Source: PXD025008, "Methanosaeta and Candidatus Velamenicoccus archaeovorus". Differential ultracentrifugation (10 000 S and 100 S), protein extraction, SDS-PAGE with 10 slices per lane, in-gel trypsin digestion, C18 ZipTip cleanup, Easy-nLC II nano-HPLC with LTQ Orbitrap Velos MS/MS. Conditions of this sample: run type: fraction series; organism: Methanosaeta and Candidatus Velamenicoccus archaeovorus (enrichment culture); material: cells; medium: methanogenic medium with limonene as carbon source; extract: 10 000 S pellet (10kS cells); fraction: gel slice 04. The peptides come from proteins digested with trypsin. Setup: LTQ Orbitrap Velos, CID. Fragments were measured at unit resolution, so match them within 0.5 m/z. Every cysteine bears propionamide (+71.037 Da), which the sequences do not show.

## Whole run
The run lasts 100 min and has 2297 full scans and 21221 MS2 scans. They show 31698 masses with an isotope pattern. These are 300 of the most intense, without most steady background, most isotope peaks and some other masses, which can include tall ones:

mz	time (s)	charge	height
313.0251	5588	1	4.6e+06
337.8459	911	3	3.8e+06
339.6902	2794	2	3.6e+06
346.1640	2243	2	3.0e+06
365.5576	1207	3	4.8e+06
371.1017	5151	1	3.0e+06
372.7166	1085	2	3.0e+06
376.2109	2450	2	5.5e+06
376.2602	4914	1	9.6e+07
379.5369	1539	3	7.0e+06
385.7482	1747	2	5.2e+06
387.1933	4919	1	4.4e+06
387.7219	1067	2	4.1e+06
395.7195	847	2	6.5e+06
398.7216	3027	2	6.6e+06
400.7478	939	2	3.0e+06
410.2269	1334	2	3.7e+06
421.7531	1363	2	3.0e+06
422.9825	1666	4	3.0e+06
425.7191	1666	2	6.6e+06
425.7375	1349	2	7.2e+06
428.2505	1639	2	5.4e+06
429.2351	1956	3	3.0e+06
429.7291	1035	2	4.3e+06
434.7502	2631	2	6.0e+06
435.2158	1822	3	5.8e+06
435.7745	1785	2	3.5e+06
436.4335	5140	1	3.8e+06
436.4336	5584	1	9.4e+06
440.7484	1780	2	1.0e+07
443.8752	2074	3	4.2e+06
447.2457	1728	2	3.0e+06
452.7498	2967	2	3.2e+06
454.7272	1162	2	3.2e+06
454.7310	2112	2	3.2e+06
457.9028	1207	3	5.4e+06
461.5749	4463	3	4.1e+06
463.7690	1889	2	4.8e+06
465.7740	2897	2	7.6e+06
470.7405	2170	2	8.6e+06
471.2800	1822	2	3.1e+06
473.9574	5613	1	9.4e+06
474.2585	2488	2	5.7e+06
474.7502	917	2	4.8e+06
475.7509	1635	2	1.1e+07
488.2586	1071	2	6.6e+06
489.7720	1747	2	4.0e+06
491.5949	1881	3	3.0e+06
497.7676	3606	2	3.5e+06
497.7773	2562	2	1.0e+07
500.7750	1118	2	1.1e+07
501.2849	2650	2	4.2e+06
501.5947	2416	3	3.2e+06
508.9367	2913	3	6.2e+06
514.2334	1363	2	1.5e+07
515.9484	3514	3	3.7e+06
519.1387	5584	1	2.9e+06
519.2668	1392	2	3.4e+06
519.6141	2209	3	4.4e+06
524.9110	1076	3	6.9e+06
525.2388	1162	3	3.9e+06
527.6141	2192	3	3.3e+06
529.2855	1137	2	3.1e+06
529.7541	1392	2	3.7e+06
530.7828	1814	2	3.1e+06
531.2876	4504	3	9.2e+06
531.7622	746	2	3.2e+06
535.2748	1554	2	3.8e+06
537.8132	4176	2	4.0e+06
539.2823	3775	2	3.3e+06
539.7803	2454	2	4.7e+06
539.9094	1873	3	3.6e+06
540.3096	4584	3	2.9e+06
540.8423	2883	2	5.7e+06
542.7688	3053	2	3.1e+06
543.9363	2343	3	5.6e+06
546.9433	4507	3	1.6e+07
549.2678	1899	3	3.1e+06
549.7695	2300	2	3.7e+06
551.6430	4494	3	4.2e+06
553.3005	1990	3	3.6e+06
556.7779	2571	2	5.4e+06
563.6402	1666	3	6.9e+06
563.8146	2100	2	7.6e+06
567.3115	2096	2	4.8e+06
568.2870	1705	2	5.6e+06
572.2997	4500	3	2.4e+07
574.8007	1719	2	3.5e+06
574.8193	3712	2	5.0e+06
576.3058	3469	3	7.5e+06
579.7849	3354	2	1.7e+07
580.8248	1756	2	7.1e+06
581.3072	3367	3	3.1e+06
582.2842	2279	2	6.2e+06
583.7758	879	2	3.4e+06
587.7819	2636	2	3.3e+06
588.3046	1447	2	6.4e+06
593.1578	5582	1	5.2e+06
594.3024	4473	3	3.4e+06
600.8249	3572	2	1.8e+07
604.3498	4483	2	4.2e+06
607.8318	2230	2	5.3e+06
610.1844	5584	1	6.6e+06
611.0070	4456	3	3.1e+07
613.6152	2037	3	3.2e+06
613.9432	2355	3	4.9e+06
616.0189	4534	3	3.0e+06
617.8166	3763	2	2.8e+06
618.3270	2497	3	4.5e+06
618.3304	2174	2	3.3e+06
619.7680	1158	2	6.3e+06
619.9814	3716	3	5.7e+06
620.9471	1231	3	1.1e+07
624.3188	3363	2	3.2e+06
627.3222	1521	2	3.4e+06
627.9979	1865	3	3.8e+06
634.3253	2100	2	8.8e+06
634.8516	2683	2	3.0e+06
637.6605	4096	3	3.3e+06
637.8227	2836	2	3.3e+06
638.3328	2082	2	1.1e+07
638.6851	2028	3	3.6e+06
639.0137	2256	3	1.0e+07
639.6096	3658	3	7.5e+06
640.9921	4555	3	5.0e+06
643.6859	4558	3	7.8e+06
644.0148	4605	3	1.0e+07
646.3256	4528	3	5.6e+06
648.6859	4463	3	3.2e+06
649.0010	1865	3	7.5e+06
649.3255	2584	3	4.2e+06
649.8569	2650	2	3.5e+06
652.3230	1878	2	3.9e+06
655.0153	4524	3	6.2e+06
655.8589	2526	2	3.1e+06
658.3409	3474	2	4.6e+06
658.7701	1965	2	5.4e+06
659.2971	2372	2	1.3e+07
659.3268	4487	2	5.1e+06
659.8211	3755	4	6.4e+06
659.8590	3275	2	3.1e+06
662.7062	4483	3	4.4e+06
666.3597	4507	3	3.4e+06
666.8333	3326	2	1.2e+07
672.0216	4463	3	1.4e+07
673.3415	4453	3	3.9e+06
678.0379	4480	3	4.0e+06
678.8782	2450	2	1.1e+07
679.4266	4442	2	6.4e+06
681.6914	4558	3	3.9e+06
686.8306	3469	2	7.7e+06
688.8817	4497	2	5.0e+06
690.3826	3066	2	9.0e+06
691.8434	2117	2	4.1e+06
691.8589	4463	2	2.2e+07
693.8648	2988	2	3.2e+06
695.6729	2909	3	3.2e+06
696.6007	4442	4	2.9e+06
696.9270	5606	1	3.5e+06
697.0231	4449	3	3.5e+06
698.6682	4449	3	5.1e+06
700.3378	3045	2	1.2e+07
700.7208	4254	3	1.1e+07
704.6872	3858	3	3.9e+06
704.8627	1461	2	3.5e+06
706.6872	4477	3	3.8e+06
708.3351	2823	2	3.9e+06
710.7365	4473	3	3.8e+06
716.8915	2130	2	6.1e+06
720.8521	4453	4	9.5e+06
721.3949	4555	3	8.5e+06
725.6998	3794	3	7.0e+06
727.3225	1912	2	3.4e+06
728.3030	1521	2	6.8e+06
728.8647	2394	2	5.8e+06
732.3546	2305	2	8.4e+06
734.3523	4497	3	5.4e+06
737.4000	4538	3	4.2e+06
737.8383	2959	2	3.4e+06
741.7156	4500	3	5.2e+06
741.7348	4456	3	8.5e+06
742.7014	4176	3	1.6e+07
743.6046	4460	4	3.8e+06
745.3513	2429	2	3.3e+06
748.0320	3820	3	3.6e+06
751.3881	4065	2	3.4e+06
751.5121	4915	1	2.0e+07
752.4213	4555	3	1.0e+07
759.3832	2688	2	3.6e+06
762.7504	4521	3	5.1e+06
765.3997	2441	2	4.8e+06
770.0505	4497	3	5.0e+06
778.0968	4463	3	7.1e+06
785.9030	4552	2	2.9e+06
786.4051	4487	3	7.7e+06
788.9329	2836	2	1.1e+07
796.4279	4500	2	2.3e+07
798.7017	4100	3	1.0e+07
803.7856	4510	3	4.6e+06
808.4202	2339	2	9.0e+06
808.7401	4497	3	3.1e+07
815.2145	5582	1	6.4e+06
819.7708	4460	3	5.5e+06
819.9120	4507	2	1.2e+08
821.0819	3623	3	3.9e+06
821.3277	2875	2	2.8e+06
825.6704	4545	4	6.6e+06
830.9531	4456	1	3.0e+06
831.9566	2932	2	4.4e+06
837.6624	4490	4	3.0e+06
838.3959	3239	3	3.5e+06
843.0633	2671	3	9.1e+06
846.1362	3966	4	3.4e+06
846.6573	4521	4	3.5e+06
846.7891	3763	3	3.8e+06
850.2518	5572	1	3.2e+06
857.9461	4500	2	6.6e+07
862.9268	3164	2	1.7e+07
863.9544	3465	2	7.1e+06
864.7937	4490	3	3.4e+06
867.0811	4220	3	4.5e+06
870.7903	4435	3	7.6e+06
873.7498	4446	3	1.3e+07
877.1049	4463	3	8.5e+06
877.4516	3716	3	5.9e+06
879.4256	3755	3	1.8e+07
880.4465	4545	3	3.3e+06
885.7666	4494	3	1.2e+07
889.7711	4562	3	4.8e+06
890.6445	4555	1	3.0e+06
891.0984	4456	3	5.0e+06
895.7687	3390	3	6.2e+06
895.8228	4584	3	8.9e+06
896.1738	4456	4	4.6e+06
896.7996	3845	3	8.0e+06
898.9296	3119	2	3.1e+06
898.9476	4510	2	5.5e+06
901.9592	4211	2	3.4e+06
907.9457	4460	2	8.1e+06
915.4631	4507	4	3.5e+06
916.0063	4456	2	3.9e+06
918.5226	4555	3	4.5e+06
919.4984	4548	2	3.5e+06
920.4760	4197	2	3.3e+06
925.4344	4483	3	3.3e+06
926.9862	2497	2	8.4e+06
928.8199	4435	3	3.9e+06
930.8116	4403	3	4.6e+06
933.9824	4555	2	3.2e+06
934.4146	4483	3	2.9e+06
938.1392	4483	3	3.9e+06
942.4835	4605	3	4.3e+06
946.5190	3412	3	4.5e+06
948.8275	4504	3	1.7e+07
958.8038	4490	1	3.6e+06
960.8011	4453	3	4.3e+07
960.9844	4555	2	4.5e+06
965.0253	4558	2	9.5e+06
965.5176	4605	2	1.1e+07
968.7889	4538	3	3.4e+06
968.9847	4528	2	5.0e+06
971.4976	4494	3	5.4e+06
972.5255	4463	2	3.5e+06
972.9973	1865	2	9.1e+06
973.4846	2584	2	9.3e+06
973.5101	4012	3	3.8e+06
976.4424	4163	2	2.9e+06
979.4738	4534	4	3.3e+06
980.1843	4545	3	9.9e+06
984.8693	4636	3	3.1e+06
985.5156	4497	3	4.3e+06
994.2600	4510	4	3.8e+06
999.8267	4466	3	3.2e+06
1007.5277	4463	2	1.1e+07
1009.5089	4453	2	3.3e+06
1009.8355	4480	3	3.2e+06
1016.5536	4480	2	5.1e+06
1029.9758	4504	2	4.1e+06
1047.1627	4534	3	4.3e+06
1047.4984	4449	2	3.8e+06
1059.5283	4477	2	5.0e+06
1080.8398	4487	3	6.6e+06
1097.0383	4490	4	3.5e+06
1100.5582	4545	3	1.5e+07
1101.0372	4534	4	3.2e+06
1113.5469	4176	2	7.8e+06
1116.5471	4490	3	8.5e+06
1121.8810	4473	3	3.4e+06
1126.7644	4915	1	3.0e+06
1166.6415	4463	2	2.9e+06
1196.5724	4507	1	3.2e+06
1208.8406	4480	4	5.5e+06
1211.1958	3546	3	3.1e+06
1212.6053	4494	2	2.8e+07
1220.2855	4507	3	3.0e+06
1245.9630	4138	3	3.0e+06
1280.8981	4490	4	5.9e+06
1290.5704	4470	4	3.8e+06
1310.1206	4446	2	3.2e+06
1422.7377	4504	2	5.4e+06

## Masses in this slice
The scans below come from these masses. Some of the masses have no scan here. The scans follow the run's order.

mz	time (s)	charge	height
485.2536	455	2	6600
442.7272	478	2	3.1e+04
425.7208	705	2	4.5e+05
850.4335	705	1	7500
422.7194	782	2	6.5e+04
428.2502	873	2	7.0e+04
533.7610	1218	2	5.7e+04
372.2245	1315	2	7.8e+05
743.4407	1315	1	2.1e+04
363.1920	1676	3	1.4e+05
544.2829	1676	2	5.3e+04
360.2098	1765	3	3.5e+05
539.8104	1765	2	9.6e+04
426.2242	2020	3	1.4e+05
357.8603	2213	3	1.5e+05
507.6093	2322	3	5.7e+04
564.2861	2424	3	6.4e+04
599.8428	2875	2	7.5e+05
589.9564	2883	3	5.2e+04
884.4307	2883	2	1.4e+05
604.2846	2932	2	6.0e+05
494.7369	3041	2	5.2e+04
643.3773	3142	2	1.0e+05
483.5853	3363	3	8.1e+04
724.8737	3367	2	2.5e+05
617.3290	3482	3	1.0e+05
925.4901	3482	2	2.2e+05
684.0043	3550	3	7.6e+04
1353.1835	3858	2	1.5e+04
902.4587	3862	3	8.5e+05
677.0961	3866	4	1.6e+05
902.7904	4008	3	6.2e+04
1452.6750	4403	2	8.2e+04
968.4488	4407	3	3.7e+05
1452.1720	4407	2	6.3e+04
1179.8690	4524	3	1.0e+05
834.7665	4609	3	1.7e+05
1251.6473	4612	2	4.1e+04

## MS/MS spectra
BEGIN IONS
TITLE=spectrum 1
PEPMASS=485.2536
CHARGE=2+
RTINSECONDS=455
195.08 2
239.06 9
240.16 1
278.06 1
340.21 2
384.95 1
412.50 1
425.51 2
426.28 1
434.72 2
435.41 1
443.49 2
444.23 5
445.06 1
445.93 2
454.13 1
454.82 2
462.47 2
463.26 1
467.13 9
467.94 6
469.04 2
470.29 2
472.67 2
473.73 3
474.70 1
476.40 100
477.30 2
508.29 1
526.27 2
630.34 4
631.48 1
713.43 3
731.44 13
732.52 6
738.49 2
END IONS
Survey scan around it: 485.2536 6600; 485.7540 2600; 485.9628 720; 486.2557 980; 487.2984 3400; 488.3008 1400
Identified fragments:
- 239.06: b2+
- 444.23: y4+
- 445.06: y4+ isotope
- 476.40: parent-H2O++
- 526.27: b5+
- 630.34: y6+
- 631.48: y6+ isotope
- 713.43: y7-H2O+
- 731.44: y7+
- 732.52: y7+ isotope
Assignment: THTGEPTVK
Probability: 90%

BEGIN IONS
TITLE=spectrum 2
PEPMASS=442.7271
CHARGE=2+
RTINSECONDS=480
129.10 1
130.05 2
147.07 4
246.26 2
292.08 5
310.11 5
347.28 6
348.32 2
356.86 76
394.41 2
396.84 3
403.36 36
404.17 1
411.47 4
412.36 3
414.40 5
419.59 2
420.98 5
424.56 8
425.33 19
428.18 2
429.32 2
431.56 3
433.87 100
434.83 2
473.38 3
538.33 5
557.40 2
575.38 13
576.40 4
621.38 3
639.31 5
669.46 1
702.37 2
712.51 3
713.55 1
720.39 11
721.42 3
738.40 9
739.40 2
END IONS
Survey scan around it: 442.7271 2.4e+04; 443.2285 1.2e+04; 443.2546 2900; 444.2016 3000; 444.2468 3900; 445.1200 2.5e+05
Identified fragments:
- 129.10: y1-H2O+
- 147.07: y1+
- 246.26: y2+
- 292.08: b3-H2O+
- 310.11: b3+
- 347.28: y3+
- 356.86: y6++
- 414.40: y7++
- 433.87: parent-H2O++
- 538.33: b5+
- 557.40: y5-H2O+
- 575.38: y5+
- 576.40: y5+ isotope
- 621.38: b6-H2O+
- 639.31: b6+
- 712.51: y6+
- 713.55: y6+ isotope
- 720.39: b7-H2O+
- 721.42: b7-H2O+ isotope
- 738.40: b7+
- 739.40: b7+ isotope
Assignment: GDHEVTVK
Probability: 99%

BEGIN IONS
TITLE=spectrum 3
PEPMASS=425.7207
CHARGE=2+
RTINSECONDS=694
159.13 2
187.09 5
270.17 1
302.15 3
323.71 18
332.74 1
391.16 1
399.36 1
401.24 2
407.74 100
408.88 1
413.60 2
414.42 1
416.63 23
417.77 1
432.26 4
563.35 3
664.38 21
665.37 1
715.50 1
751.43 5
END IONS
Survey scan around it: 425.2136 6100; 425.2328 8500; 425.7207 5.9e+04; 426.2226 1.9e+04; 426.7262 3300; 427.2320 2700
Identified fragments:
- 159.13: a2+
- 187.09: b2+
- 270.17: b3-H2O+
- 323.71: y6-H2O++
- 401.24: b4-H2O+
- 416.63: parent-H2O++
- 432.26: y4+
- 563.35: y5+
- 664.38: y6+
- 665.37: y6+ isotope
- 751.43: y7+
Assignment: VSTMPTSK
Probability: 99%

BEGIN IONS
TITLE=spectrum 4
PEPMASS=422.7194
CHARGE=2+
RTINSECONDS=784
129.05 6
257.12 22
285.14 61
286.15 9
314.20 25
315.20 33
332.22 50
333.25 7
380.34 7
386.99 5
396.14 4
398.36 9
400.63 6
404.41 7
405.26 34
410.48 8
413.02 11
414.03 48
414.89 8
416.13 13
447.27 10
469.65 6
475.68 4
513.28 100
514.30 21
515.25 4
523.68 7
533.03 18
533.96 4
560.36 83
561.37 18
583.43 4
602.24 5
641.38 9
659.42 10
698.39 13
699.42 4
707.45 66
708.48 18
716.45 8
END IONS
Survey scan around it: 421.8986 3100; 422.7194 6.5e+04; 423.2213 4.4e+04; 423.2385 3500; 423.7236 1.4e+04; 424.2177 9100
Identified fragments:
- 129.05: y1-H2O+
- 257.12: a2+
- 285.14: b2+
- 314.20: y3-H2O+
- 315.20: y3-NH3+
- 332.22: y3+
- 380.34: b3-H2O+
- 398.36: b3+
- 414.03: parent-H2O++
- 447.27: y4+
- 513.28: b4+
- 514.30: b4+ isotope
- 560.36: y5+
- 561.37: y5+ isotope
- 641.38: b5+
- 698.39: b6+
- 699.42: b6+ isotope
- 707.45: y6+
- 708.48: y6+ isotope
Assignment: HFIDQGK
Probability: 99%

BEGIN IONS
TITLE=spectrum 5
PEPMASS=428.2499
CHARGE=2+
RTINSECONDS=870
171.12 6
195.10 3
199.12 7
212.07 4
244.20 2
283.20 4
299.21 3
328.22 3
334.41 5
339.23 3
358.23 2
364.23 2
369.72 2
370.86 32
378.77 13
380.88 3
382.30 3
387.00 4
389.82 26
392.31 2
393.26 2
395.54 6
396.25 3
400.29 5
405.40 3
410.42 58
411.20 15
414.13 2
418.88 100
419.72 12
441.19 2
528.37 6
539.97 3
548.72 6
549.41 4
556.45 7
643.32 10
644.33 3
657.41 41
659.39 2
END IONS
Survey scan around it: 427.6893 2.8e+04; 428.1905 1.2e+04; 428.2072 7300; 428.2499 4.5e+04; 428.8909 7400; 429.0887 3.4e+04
Identified fragments:
- 171.12: a2+
- 199.12: b2+
- 244.20: y2+
- 328.22: b3+
- 358.23: y3+
- 378.77: y7++
- 418.88: parent-H2O++
- 528.37: y5+
- 657.41: y6+
Assignment: VVEVANPK
Probability: 95%

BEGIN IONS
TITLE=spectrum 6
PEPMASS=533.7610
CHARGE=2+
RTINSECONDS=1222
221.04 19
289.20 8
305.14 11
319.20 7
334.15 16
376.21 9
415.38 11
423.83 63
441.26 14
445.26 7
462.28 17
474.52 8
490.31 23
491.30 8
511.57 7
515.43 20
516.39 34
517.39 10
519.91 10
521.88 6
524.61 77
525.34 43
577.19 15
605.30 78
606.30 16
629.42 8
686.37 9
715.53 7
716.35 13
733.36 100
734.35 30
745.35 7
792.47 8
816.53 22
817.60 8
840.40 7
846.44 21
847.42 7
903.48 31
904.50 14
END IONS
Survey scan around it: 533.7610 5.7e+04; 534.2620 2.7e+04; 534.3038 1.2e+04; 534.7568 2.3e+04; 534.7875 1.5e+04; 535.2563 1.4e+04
Identified fragments:
- 221.04: b2+
- 305.14: y3+
- 334.15: b3+
- 376.21: y4+
- 423.83: y8++
- 445.26: b4-NH3+
- 462.28: b4+
- 490.31: y5+
- 491.30: y5+ isotope
- 524.61: parent-H2O++
- 577.19: b5+
- 605.30: y6+
- 606.30: y6+ isotope
- 716.35: y7-NH3+
- 733.36: y7+
- 734.35: y7+ isotope
- 745.35: b7-NH3+
- 846.44: y8+
- 847.42: y8+ isotope
- 903.48: y9+
- 904.50: y9+ isotope
Assignment: YGLQDNASAK
Probability: 99%

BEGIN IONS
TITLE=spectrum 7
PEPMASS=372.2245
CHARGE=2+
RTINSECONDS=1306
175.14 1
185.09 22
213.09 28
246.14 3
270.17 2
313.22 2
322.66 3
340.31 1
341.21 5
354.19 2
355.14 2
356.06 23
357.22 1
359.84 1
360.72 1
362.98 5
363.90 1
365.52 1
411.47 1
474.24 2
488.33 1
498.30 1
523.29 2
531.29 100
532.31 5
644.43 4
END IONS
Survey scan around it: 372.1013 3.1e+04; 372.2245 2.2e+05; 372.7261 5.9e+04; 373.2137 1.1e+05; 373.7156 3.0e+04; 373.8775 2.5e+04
Identified fragments:
- 175.14: y1+
- 185.09: a2+
- 213.09: b2+
- 246.14: y2+
- 270.17: b3+
- 322.66: y6++
- 341.21: a4+
- 474.24: y4+
- 498.30: b5+
- 531.29: y5+
- 532.31: y5+ isotope
- 644.43: y6+
Assignment: VLGVEAR
Probability: 99%

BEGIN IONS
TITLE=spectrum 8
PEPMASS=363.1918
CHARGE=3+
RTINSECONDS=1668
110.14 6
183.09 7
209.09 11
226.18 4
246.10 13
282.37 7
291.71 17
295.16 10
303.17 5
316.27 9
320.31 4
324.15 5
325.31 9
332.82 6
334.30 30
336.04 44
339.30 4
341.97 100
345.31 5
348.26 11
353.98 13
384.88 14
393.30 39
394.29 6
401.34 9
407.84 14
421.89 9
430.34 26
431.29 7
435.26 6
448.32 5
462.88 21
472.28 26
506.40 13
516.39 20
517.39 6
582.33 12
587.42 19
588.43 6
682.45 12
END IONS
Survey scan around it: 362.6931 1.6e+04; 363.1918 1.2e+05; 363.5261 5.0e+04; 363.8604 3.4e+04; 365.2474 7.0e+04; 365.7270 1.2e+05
Identified fragments:
- 246.10: y2+
- 291.71: b4++
- 320.31: b2+
- 339.30: b5-H2O++
- 348.26: b5++
- 384.88: y6++
- 393.30: y3+
- 394.29: y3+ isotope
- 421.89: b6++
- 435.26: b3+
- 506.40: y4+
- 582.33: b4+
Assignment: YRDM(ox)LFVK
Probability: 99%

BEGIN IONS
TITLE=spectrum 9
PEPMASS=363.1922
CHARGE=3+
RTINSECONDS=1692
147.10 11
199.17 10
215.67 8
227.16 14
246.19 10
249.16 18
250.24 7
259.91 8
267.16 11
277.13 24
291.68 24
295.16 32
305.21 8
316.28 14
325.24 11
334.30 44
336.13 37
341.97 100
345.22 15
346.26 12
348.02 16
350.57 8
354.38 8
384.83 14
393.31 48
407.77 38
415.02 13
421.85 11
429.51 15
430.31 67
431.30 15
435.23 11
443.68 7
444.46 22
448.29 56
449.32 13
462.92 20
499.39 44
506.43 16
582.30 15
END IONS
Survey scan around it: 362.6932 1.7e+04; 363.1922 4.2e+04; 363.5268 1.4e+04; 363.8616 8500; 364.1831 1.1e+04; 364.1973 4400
Same precursor as scan 8 and at about the same time. Shared peaks include that scan's b3+, b4+, b4++, b6++, y2+, y3+, y4+ and y6++.
Identified fragments:
- 147.10: y1+
- 246.19: y2+
- 291.68: b4++
- 384.83: y6++
- 393.31: y3+
- 421.85: b6++
- 435.23: b3+
- 506.43: y4+
- 582.30: b4+
Assignment: YRDM(ox)LFVK
Probability: 99%

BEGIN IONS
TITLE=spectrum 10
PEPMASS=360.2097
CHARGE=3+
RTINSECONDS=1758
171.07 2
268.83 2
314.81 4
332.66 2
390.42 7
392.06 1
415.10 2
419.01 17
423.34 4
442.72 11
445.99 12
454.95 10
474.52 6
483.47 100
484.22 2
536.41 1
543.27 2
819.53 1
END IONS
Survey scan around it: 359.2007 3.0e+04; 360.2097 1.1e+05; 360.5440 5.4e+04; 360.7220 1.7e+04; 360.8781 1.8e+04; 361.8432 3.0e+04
Identified fragments:
- 171.07: b2+
- 268.83: y4++
- 332.66: y5++
- 390.42: y6++
- 423.34: y3+
- 445.99: y7-H2O++
- 454.95: y7++
- 474.52: y8-H2O++
- 483.47: y8++
- 536.41: y4+
- 543.27: b5+
- 819.53: b7+
Assignment: LGEDKIYLK
Probability: 99%

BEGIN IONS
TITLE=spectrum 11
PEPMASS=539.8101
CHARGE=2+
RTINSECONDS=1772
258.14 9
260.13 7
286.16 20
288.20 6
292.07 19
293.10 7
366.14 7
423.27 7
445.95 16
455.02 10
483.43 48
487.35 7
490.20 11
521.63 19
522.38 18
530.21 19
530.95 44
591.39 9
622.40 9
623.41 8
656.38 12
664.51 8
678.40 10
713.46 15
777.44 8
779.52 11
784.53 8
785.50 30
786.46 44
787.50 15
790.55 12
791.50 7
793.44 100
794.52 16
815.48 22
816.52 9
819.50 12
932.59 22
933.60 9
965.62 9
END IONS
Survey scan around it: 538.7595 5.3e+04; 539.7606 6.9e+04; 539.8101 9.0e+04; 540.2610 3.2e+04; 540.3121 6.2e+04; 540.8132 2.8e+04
The same neutral mass as scan 10, at another charge and at about the same time. Shared peaks include scan 10's b7+, y3+, y7++ and y8++.
Identified fragments:
- 260.13: y2+
- 423.27: y3+
- 455.02: y7++
- 483.43: y8++
- 530.95: parent-H2O++
- 656.38: b6+
- 664.51: y5+
- 779.52: y6+
- 819.50: b7+
- 932.59: b8+
- 933.60: b8+ isotope
- 965.62: y8+
Assignment: LGEDKIYLK
Probability: 99%

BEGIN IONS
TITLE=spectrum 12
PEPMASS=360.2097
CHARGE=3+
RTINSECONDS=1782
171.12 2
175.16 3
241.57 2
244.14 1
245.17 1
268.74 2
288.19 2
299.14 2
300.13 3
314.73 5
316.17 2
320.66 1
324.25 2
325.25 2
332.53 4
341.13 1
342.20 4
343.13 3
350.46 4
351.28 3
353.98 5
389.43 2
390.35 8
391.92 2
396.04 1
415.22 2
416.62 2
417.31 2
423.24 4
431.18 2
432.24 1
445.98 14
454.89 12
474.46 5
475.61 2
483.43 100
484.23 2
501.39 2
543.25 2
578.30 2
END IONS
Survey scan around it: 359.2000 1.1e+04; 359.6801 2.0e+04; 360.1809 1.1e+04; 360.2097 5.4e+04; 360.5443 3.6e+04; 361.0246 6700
Same precursor as scan 10 and at about the same time. The peaks in common include that scan's y3+, y4++, y6++, y7++ and y8++.
Identified fragments:
- 268.74: y4++
- 300.13: b3+
- 390.35: y6++
- 423.24: y3+
- 445.98: y7-H2O++
- 454.89: y7++
- 483.43: y8++
Assignment: LGEDKIYLK
Probability: 99%

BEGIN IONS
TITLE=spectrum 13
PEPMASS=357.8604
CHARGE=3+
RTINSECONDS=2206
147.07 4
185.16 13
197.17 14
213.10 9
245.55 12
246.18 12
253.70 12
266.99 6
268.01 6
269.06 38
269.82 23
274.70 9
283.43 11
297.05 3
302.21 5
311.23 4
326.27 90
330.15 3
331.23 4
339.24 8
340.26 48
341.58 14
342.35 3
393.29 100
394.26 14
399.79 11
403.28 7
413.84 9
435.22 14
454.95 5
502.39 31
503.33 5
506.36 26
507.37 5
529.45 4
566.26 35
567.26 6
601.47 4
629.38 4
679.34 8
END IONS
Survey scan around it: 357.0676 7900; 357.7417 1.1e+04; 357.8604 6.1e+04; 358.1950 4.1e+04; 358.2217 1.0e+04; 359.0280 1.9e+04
Relative to scan 8, the neutral mass is about 15.99 Da lighter. Recurring here: that scan's b3+, y2+, y3+ and y4+. Shifted by that mass, divided by the ion's charge: scan 8's b4+ to 566.26, b5++ to 340.26, b6++ to 413.84.
Identified fragments:
- 147.07: y1+
- 197.17: y3++
- 246.18: y2+
- 253.70: y4++
- 274.70: b4-H2O++
- 302.21: b2-H2O+
- 331.23: b5-H2O++
- 340.26: b5++
- 393.29: y3+
- 394.26: y3+ isotope
- 413.84: b6++
- 435.22: b3+
- 506.36: y4+
- 507.37: y4+ isotope
- 566.26: b4+
- 567.26: b4+ isotope
- 679.34: b5+
Assignment: YRDMLFVK
Probability: 99%

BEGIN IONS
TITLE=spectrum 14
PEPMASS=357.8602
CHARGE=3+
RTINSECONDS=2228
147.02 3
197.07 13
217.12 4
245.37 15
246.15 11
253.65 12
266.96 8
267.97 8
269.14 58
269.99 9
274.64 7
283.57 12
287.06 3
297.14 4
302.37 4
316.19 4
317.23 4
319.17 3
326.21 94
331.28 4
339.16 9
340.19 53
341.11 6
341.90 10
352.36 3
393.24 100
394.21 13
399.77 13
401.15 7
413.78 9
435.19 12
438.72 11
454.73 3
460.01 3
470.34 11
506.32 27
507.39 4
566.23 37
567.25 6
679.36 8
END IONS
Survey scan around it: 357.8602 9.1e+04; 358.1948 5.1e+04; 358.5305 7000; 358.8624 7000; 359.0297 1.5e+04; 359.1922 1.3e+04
The same precursor as scan 13 and at about the same time. The peaks in common include that scan's b5++, b6++, y1+, y2+, y3+, y3++, y4+ and y4++.
Identified fragments:
- 147.02: y1+
- 197.07: y3++
- 246.15: y2+
- 253.65: y4++
- 274.64: b4-H2O++
- 283.57: b4++
- 319.17: y5++
- 331.28: b5-H2O++
- 340.19: b5++
- 393.24: y3+
- 394.21: y3+ isotope
- 413.78: b6++
- 435.19: b3+
- 506.32: y4+
- 507.39: y4+ isotope
- 566.23: b4+
- 567.25: b4+ isotope
- 679.36: b5+
Assignment: YRDMLFVK
Probability: 99%

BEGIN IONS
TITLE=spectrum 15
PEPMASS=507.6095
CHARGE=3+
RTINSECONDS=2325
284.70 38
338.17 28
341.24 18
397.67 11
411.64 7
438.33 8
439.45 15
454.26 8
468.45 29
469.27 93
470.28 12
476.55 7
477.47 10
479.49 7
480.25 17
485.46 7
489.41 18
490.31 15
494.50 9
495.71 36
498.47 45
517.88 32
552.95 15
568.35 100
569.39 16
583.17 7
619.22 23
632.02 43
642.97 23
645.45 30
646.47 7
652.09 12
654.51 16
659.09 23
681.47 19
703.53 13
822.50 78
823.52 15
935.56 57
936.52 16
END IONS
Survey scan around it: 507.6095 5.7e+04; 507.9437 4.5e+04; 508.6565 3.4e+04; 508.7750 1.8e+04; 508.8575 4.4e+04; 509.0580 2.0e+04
Identified fragments: none
Assignment: not identified

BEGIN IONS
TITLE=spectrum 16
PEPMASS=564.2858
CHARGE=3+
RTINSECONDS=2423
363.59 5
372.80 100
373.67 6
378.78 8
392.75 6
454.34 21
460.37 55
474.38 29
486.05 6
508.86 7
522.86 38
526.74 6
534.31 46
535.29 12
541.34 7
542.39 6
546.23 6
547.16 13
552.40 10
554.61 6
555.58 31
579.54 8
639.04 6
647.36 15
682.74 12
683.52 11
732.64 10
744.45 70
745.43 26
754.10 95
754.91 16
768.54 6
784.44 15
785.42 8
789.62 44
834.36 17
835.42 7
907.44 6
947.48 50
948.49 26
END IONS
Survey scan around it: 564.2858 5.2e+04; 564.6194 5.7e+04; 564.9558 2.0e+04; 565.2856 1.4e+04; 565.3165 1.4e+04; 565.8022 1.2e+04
Identified fragments:
- 372.80: y7++
- 392.75: b7++
- 454.34: y8++
- 474.38: b8++
- 522.86: b9++
- 534.31: y5+
- 535.29: y5+ isotope
- 579.54: b10++
- 647.36: y6+
- 744.45: y7+ or b13++
- 754.10: y13++
- 784.44: b7+
- 785.42: b7+ isotope
- 789.62: y14++
- 907.44: y8+
- 947.48: b8+
- 948.49: b8+ isotope
Assignment: IAGYHEIYPITNN(deam)GK
Probability: 70%
Next best: IAGYHEIYPITN(deam)NGK (confidence 25%)

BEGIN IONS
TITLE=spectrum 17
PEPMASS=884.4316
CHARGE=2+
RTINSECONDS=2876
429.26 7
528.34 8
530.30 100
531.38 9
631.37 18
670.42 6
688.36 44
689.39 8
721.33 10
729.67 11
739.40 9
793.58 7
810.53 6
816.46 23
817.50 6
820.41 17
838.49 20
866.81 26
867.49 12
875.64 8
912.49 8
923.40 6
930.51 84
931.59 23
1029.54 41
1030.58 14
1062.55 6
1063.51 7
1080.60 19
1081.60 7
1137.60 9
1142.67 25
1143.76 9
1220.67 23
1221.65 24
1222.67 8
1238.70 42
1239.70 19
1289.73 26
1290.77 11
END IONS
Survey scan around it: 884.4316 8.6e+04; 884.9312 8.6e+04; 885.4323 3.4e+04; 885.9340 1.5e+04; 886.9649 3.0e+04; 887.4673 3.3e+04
Identified fragments:
- 530.30: y4+
- 531.38: y4+ isotope
- 631.37: y5+
- 670.42: y6-H2O+
- 688.36: y6+
- 689.39: y6+ isotope
- 721.33: b6-H2O+
- 729.67: y13-H2O++
- 739.40: b6+
- 810.53: a7+
- 816.46: y7+
- 817.50: y7+ isotope
- 820.41: b7-H2O+
- 838.49: b7+
- 875.64: parent-H2O++
- 912.49: y8-H2O+
- 930.51: y8+
- 931.59: y8+ isotope
- 1029.54: y9+
- 1030.58: y9+ isotope
- 1062.55: b9-H2O+
- 1063.51: b9-NH3+
- 1080.60: b9+
- 1081.60: b9+ isotope
- 1137.60: b10+
- 1142.67: y10+
- 1143.76: y10+ isotope
- 1220.67: b11-H2O+
- 1221.65: b11-NH3+
- 1222.67: b11-NH3+ isotope
- 1238.70: b11+
- 1239.70: b11+ isotope
- 1289.73: y11+
- 1290.77: y11+ isotope
Assignment: YESVFLVNQGTPEER
Probability: 99%

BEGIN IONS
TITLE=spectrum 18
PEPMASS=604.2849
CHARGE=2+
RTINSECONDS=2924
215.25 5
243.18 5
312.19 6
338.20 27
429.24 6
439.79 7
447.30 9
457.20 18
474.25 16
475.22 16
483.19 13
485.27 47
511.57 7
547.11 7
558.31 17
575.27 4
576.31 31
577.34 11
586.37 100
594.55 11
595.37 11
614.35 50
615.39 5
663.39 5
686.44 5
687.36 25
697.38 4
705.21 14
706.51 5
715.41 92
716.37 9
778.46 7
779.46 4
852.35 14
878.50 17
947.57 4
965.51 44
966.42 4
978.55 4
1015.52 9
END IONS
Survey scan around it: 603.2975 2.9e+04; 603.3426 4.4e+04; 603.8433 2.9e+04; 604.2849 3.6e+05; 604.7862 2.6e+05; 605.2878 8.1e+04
Identified fragments:
- 215.25: a2+
- 243.18: b2+
- 312.19: b3-H2O+
- 338.20: y2+
- 439.79: y6++
- 474.25: y7-H2O++
- 475.22: b4-H2O+
- 483.19: y7++
- 485.27: y3+
- 576.31: b5-H2O+
- 577.34: b5-H2O+ isotope
- 614.35: y4+
- 615.39: y4+ isotope
- 697.38: y5-H2O+
- 715.41: y5+
- 716.37: y5+ isotope
- 852.35: b7-H2O+
- 878.50: y6+
- 947.57: y7-H2O+
- 965.51: y7+
- 966.42: y7+ isotope
- 1015.52: b8-H2O+
Assignment: ELSYTEFYR
Probability: 99%

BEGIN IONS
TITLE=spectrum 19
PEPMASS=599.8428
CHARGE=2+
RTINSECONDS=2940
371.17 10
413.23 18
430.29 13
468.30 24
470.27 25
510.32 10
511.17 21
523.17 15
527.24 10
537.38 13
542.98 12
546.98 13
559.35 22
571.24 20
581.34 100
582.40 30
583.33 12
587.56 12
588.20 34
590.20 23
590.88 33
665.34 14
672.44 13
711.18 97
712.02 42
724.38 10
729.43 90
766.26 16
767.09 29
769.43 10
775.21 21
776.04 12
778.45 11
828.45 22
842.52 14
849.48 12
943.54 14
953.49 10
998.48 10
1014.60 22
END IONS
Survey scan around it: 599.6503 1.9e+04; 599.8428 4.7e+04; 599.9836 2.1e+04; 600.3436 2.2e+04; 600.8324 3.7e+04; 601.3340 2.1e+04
Identified fragments:
- 371.17: b4+
- 413.23: y4-NH3+
- 430.29: y4+
- 470.27: b5+
- 527.24: b6+
- 559.35: y5+
- 590.88: parent-H2O++
- 672.44: y6+
- 729.43: y7+
- 769.43: b8+
- 828.45: y8+
- 943.54: y9+
- 953.49: b10+
- 1014.60: y10+
Assignment: LAADVGLEAIAR
Probability: 99%

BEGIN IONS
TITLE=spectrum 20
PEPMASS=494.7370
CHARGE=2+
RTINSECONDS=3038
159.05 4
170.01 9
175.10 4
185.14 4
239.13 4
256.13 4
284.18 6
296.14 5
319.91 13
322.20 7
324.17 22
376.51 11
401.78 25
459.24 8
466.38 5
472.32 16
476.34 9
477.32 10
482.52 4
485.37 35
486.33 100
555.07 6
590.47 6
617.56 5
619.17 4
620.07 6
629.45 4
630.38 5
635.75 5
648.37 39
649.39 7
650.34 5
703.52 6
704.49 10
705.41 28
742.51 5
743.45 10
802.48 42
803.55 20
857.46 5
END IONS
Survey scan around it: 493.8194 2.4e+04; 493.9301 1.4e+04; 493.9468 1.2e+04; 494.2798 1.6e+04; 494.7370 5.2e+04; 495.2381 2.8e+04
Identified fragments:
- 175.10: y1+
- 256.13: a2+
- 284.18: b2+
- 322.20: y2+
- 324.17: b3-NH3+
- 401.78: y6++
- 476.34: a4+
- 485.37: y3+
- 630.38: y4-H2O+
- 648.37: y4+
- 705.41: y5+
- 802.48: y6+
- 803.55: y6+ isotope
Assignment: WPGYYFR
Probability: 99%

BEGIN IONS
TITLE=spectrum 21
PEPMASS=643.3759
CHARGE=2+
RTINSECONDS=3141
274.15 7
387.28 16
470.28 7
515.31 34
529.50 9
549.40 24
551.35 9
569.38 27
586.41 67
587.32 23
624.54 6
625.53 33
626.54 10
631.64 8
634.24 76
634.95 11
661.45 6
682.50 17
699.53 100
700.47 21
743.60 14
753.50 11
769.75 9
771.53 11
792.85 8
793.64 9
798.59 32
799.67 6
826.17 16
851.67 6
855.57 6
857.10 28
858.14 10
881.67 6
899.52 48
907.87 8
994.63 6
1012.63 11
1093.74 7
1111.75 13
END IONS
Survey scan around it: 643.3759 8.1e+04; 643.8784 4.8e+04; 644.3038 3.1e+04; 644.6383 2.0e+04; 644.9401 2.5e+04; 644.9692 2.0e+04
Identified fragments:
- 274.15: y2+
- 387.28: b4+ or y3+
- 470.28: b5-H2O+
- 515.31: y4+
- 549.40: y10-H2O++
- 569.38: b6-H2O+ or y5-NH3+
- 586.41: y5+
- 634.24: parent-H2O++
- 682.50: y6-NH3+ or b7-H2O+
- 699.53: y6+
- 700.47: b7+
- 753.50: b8-H2O+
- 771.53: b8+
- 798.59: y7+
- 799.67: y7+ isotope
- 899.52: y8+ or b9+
- 994.63: b10-H2O+
- 1012.63: b10+
- 1093.74: b11-H2O+
- 1111.75: b11+
Assignment: IGSETVLAQIVR
Probability: 99%

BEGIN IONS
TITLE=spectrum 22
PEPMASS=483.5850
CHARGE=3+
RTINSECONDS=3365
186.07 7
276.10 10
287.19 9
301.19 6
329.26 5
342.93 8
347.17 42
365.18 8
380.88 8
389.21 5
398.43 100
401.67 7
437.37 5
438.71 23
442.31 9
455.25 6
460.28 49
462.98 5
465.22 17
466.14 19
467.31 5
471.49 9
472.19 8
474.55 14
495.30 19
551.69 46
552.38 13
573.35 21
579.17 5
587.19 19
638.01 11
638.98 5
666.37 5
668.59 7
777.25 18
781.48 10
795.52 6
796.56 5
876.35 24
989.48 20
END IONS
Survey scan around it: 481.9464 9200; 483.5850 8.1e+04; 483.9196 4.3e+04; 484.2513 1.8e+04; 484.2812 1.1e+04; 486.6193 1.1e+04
Identified fragments:
- 276.10: y2+
- 287.19: y5++
- 329.26: y3-H2O+
- 347.17: y3+
- 389.21: b7++
- 438.71: b8++
- 460.28: y4+
- 495.30: b9++
- 551.69: b10++ or y10++
- 573.35: y5+
- 587.19: b11++
- 638.01: b12++
- 777.25: b7+
- 876.35: b8+
- 989.48: b9+
Assignment: MTDSNLDVLLATR
Probability: 99%

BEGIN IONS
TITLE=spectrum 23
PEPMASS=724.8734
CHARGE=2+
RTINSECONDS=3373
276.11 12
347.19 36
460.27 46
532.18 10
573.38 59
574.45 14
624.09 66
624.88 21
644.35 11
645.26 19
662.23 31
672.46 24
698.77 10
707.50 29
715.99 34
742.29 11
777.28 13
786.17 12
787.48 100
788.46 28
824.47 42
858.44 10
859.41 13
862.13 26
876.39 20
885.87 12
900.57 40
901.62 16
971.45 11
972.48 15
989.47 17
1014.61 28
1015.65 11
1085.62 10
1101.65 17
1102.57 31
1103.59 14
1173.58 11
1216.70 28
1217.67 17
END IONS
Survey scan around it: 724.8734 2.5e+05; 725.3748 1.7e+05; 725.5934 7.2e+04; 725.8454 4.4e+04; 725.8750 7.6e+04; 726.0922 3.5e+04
The same neutral mass as scan 22, at another charge and at about the same time. Recurring here: that scan's b7+, b8+, b9+, y2+, y3+, y4+ and y5+.
Identified fragments:
- 276.11: y2+
- 347.19: y3+
- 460.27: y4+
- 532.18: b5-NH3+
- 573.38: y5+
- 574.45: y5+ isotope
- 644.35: b6-H2O+
- 645.26: b6-NH3+
- 662.23: b6+
- 672.46: y6+
- 715.99: parent-H2O++
- 777.28: b7+
- 787.48: y7+
- 788.46: y7+ isotope
- 858.44: b8-H2O+
- 859.41: b8-NH3+
- 876.39: b8+
- 900.57: y8+
- 901.62: y8+ isotope
- 971.45: b9-H2O+
- 972.48: b9-NH3+
- 989.47: b9+
- 1014.61: y9+
- 1015.65: y9+ isotope
- 1085.62: b10-NH3+
- 1101.65: y10+
- 1102.57: b10+
- 1103.59: b10+ isotope
- 1173.58: b11+
- 1216.70: y11+
- 1217.67: y11+ isotope
Assignment: MTDSNLDVLLATR
Probability: 99%

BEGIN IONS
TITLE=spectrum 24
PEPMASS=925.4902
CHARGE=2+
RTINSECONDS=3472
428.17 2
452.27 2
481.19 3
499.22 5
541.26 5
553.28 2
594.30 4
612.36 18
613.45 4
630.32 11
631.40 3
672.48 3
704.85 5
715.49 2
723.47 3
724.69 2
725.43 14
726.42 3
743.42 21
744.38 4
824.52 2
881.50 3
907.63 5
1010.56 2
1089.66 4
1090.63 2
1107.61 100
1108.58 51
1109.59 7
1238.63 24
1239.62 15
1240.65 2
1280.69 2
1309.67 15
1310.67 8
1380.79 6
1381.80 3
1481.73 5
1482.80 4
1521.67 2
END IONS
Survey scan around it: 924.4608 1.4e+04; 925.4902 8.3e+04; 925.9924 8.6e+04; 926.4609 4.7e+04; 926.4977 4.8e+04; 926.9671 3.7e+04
Identified fragments:
- 541.26: b6+
- 553.28: y5+
- 594.30: b7-H2O+
- 612.36: b7+
- 613.45: b7+ isotope
- 715.49: a8+
- 723.47: y7+
- 725.43: b8-H2O+
- 743.42: b8+
- 744.38: b8+ isotope
- 824.52: y8+
- 881.50: y9+
- 1010.56: y10+
- 1089.66: y11-H2O+
- 1107.61: y11+
- 1108.58: y11+ isotope
- 1238.63: y12+
- 1239.62: y12+ isotope
- 1280.69: b14-NH3+
- 1309.67: y13+
- 1310.67: y13+ isotope
- 1481.73: y15+
- 1482.80: y15+ isotope
Assignment: IAAITAAMPEGTGLTSFAK
Probability: 99%

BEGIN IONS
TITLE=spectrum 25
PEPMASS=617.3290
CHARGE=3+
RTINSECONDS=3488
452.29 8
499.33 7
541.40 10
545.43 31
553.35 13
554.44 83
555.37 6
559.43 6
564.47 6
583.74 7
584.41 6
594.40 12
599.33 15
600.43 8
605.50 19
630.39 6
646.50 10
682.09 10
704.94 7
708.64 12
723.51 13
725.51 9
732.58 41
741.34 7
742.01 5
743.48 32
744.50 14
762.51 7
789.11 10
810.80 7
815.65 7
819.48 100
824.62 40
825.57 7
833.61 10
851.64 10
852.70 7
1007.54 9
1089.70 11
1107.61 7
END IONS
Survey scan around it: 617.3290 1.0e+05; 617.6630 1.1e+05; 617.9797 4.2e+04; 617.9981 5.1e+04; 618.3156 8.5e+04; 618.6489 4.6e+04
The same neutral mass as scan 24, at another charge and at about the same time. Shared peaks include scan 24's b6+, y5+, y7+, y8+ and y11+.
Identified fragments:
- 452.29: y4+
- 541.40: b6+
- 545.43: y11-H2O++
- 553.35: y5+
- 554.44: y11++
- 564.47: b12++
- 594.40: b7-H2O+
- 646.50: y13-H2O++
- 682.09: y14-H2O++
- 723.51: y7+
- 725.51: b8-H2O+
- 732.58: y15-H2O++
- 741.34: y15++
- 743.48: b8+ or b16++
- 789.11: y16-H2O++
- 824.62: y8+
- 825.57: y8+ isotope
- 833.61: y17++
- 1107.61: y11+
Assignment: IAAITAAMPEGTGLTSFAK
Probability: 90%

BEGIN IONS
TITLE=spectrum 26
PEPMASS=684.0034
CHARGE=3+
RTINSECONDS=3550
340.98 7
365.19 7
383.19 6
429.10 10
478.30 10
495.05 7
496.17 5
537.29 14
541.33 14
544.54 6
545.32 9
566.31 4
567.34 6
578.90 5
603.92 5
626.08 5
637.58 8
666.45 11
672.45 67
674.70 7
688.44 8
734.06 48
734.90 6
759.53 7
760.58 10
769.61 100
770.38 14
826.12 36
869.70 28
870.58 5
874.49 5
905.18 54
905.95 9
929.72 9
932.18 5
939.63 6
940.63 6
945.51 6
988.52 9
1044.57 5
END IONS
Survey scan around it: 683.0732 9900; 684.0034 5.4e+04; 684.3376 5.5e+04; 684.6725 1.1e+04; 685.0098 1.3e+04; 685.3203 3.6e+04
Identified fragments:
- 365.19: y3-H2O+
- 495.05: y9++
- 541.33: y5+
- 544.54: y10++
- 545.32: y15-H2O+++ or y15-NH3+++
- 566.31: b6-H2O+
- 567.34: b6-NH3+
- 626.08: y11++
- 688.44: y6+
- 734.06: y13++
- 759.53: y7+
- 760.58: y14-H2O++
- 769.61: y14++
- 826.12: y15++
- 869.70: y16++
- 874.49: y8+
- 905.18: y17++
- 929.72: b18-H2O++
- 945.51: b9-H2O+
- 988.52: y9+
- 1044.57: b10-H2O+
Assignment: QLASLADTYVNDAFGTAHR
Probability: 99%

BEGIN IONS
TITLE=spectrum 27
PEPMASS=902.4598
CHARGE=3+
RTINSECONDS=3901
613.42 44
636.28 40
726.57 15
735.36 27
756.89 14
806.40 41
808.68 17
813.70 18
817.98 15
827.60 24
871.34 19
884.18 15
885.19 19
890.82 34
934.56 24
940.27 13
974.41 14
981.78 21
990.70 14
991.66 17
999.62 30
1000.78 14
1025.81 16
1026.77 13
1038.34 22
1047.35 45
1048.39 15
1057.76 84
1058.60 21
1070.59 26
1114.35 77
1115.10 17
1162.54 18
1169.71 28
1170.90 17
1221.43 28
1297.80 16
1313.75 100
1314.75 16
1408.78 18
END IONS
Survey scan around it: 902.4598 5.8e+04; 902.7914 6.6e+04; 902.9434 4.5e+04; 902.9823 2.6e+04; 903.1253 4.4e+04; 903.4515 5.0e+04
Identified fragments:
- 613.42: y5+
- 726.57: y6+
- 756.89: y13++
- 813.70: y14++
- 827.60: y7+
- 871.34: y15++
- 940.27: b16++
- 990.70: b17++
- 1047.35: b18++
- 1057.76: y18++
- 1114.35: y19++
- 1221.43: y21++
Assignment: YTTIIDEEDIRESNAQTIPDILR
Probability: 99%

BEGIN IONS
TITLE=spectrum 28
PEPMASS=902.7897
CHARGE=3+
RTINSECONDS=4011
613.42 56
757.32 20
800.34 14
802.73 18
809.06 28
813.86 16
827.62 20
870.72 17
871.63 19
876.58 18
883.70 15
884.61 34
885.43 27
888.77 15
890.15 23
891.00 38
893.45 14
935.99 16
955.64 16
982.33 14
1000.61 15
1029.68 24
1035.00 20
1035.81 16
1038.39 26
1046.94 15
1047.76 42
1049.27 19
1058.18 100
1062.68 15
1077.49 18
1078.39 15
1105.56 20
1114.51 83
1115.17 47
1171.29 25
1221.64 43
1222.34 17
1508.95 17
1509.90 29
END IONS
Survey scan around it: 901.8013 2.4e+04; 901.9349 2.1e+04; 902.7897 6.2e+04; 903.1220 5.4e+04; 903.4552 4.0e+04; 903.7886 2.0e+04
Compared with scan 27, this peptide measures about 0.99 Da heavier. Shared peaks include scan 27's y5+, y7+, y13++, y14++, y15++, y18++, y19++ and y21++.
Identified fragments:
- 613.42: y5+
- 757.32: y13++
- 813.86: y14++
- 827.62: y7+
- 871.63: y15++
- 876.58: b15++
- 935.99: y16++
- 955.64: y8+
- 1000.61: y17++
- 1047.76: b18++
- 1058.18: y18++
- 1105.56: y19-H2O++
- 1114.51: y19++
- 1171.29: y20++
- 1221.64: y21++
Assignment: YTTIIDEEDIRESN(deam)AQTIPDILR
Probability: 90%

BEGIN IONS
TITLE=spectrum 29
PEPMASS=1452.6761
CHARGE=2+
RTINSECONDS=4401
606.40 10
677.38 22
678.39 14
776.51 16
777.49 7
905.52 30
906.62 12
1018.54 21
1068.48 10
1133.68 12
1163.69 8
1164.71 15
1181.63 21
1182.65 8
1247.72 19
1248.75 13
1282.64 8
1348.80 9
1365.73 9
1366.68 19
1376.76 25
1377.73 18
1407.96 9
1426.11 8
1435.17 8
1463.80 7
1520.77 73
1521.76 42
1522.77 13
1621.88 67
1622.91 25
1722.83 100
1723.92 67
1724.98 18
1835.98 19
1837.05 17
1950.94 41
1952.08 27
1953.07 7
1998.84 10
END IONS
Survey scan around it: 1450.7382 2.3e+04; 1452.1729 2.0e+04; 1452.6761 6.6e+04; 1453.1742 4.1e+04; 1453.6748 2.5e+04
Identified fragments:
- 606.40: y5+
- 677.38: y6+
- 678.39: b6+
- 776.51: y7+
- 777.49: y7+ isotope
- 905.52: y8+
- 906.62: y8+ isotope
- 1018.54: y9+
- 1068.48: b9+
- 1133.68: y10+
- 1163.69: b10-H2O+
- 1164.71: b10-NH3+
- 1181.63: b10+
- 1182.65: b10+ isotope
- 1247.72: y11+
- 1248.75: y11+ isotope
- 1282.64: b11+
- 1365.73: b12-H2O+
- 1366.68: b12-NH3+
- 1376.76: y12+
- 1377.73: y12+ isotope
- 1407.96: y25-H2O++
- 1463.80: y13+
- 1520.77: y14+
- 1521.76: y14+ isotope
- 1621.88: y15+
- 1622.91: y15+ isotope
- 1722.83: y16+
- 1723.92: y16+ isotope
- 1835.98: y17+
- 1837.05: y17+ isotope
- 1950.94: y18+
- 1952.08: y18+ isotope
- 1998.84: b18+
Assignment: ASENLYFQDITTGSENDIEVATQMAR via the M+1 peak
Probability: 99%

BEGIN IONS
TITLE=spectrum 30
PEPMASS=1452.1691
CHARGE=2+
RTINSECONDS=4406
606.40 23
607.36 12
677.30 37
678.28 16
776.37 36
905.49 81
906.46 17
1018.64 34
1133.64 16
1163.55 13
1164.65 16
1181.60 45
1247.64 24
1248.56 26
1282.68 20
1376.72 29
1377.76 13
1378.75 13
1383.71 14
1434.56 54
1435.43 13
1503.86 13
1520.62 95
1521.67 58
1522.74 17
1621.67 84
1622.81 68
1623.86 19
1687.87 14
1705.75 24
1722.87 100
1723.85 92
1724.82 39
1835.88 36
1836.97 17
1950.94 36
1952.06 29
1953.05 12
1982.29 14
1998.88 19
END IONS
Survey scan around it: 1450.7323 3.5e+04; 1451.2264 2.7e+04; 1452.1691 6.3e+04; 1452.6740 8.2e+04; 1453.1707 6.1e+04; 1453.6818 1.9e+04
Identified fragments:
- 606.40: y5+
- 677.30: y6+
- 776.37: y7+
- 905.49: y8+
- 906.46: y8+ isotope
- 1018.64: y9+
- 1133.64: y10+
- 1163.55: b10-H2O+
- 1164.65: b10-NH3+
- 1181.60: b10+
- 1247.64: y11+
- 1282.68: b11+
- 1376.72: y12+
- 1377.76: y12+ isotope
- 1383.71: b12+
- 1520.62: y14+
- 1521.67: y14+ isotope
- 1621.67: y15+
- 1622.81: y15+ isotope
- 1705.75: y16-NH3+
- 1722.87: y16+
- 1723.85: y16+ isotope
- 1835.88: y17+
- 1836.97: y17+ isotope
- 1950.94: y18+
- 1952.06: y18+ isotope
- 1998.88: b18+
Assignment: ASENLYFQDITTGSENDIEVATQMAR
Probability: 99%

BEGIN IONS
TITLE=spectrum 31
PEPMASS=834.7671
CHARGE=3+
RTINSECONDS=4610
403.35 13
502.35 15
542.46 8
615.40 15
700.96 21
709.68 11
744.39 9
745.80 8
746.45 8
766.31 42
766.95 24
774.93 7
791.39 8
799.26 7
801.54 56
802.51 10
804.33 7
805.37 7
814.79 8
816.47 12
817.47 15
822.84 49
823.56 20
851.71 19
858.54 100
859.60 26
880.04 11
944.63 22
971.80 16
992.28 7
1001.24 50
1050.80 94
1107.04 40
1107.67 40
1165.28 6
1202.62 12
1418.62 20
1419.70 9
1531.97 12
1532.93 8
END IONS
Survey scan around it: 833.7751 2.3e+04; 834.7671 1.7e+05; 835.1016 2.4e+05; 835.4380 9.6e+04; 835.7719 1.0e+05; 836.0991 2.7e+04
Identified fragments:
- 403.35: y3+
- 502.35: y4+
- 542.46: b4+
- 615.40: y5+
- 700.96: b12-H2O++
- 709.68: b12++
- 744.39: y6+
- 746.45: b6+
- 766.31: b13++
- 801.54: y7+
- 802.51: y7+ isotope
- 822.84: y15++ or b14++
- 851.71: b15++
- 858.54: y8+
- 880.04: b16++
- 944.63: b17++
- 992.28: b18-H2O++
- 1001.24: b18++
- 1050.80: b19++
- 1107.04: b20++
- 1202.62: b10+
- 1418.62: b12+
- 1419.70: b12+ isotope
Assignment: LWNQGFLDDLSELIGGEIVIDR
Probability: 99%

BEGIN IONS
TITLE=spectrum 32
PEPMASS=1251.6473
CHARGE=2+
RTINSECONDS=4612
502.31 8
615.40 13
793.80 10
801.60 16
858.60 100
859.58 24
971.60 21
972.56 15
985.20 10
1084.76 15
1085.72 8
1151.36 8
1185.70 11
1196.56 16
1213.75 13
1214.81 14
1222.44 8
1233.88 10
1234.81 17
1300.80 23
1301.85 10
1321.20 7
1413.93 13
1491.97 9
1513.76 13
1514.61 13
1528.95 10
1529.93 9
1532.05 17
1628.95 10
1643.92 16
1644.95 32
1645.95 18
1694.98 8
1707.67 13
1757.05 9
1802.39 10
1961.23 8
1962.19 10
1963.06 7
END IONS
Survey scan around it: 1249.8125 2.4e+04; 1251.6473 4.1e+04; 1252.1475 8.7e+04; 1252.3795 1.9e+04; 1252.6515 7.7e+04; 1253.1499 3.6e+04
Same neutral mass as scan 31, at another charge and at about the same time. Shared peaks include scan 31's y4+, y5+, y7+ and y8+.
Identified fragments:
- 502.31: y4+
- 615.40: y5+
- 801.60: y7+
- 858.60: y8+
- 859.58: b7+
- 971.60: y9+
- 972.56: y9+ isotope
- 1084.76: y10+
- 1085.72: y10+ isotope
- 1185.70: b10-NH3+
- 1213.75: y11+
- 1300.80: y12+
- 1301.85: y12+ isotope
- 1413.93: y13+
- 1513.76: b13-H2O+
- 1514.61: b13-H2O+ isotope
- 1528.95: y14+
- 1529.93: y14+ isotope
- 1643.92: y15+
- 1644.95: b14+
- 1645.95: b14+ isotope
- 1757.05: y16+
- 1961.23: y18+
- 1962.19: y18+ isotope
Assignment: LWNQGFLDDLSELIGGEIVIDR
Probability: 99%

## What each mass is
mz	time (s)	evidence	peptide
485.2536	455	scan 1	THTGEPTVK
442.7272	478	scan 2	GDHEVTVK
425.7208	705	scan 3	VSTMPTSK
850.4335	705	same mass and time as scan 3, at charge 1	VSTMPTSK
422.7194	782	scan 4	HFIDQGK
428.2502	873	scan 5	VVEVANPK
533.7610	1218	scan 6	YGLQDNASAK
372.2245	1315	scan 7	VLGVEAR
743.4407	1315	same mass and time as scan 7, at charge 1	VLGVEAR
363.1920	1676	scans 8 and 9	YRDM(ox)LFVK
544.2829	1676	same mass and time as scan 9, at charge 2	YRDM(ox)LFVK
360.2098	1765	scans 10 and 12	LGEDKIYLK
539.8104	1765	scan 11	LGEDKIYLK
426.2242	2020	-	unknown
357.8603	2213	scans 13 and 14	YRDMLFVK
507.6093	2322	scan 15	unknown
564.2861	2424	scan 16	IAGYHEIYPITNN(deam)GK (site uncertain)
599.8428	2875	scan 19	LAADVGLEAIAR
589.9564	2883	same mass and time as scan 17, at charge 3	YESVFLVNQGTPEER
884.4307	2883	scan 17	YESVFLVNQGTPEER
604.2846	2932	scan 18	ELSYTEFYR
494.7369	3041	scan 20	WPGYYFR
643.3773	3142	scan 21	IGSETVLAQIVR
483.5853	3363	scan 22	MTDSNLDVLLATR
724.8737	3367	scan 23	MTDSNLDVLLATR
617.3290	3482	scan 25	IAAITAAMPEGTGLTSFAK
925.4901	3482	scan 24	IAAITAAMPEGTGLTSFAK
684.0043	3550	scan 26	QLASLADTYVNDAFGTAHR
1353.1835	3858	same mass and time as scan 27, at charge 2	YTTIIDEEDIRESNAQTIPDILR
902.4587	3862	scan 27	YTTIIDEEDIRESNAQTIPDILR
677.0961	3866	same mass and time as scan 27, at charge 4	YTTIIDEEDIRESNAQTIPDILR
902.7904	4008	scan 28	YTTIIDEEDIRESN(deam)AQTIPDILR
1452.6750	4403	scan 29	ASENLYFQDITTGSENDIEVATQMAR via the M+1 peak
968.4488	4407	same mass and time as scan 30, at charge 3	ASENLYFQDITTGSENDIEVATQMAR
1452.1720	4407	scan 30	ASENLYFQDITTGSENDIEVATQMAR
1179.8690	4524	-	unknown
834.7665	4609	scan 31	LWNQGFLDDLSELIGGEIVIDR
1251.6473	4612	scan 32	LWNQGFLDDLSELIGGEIVIDR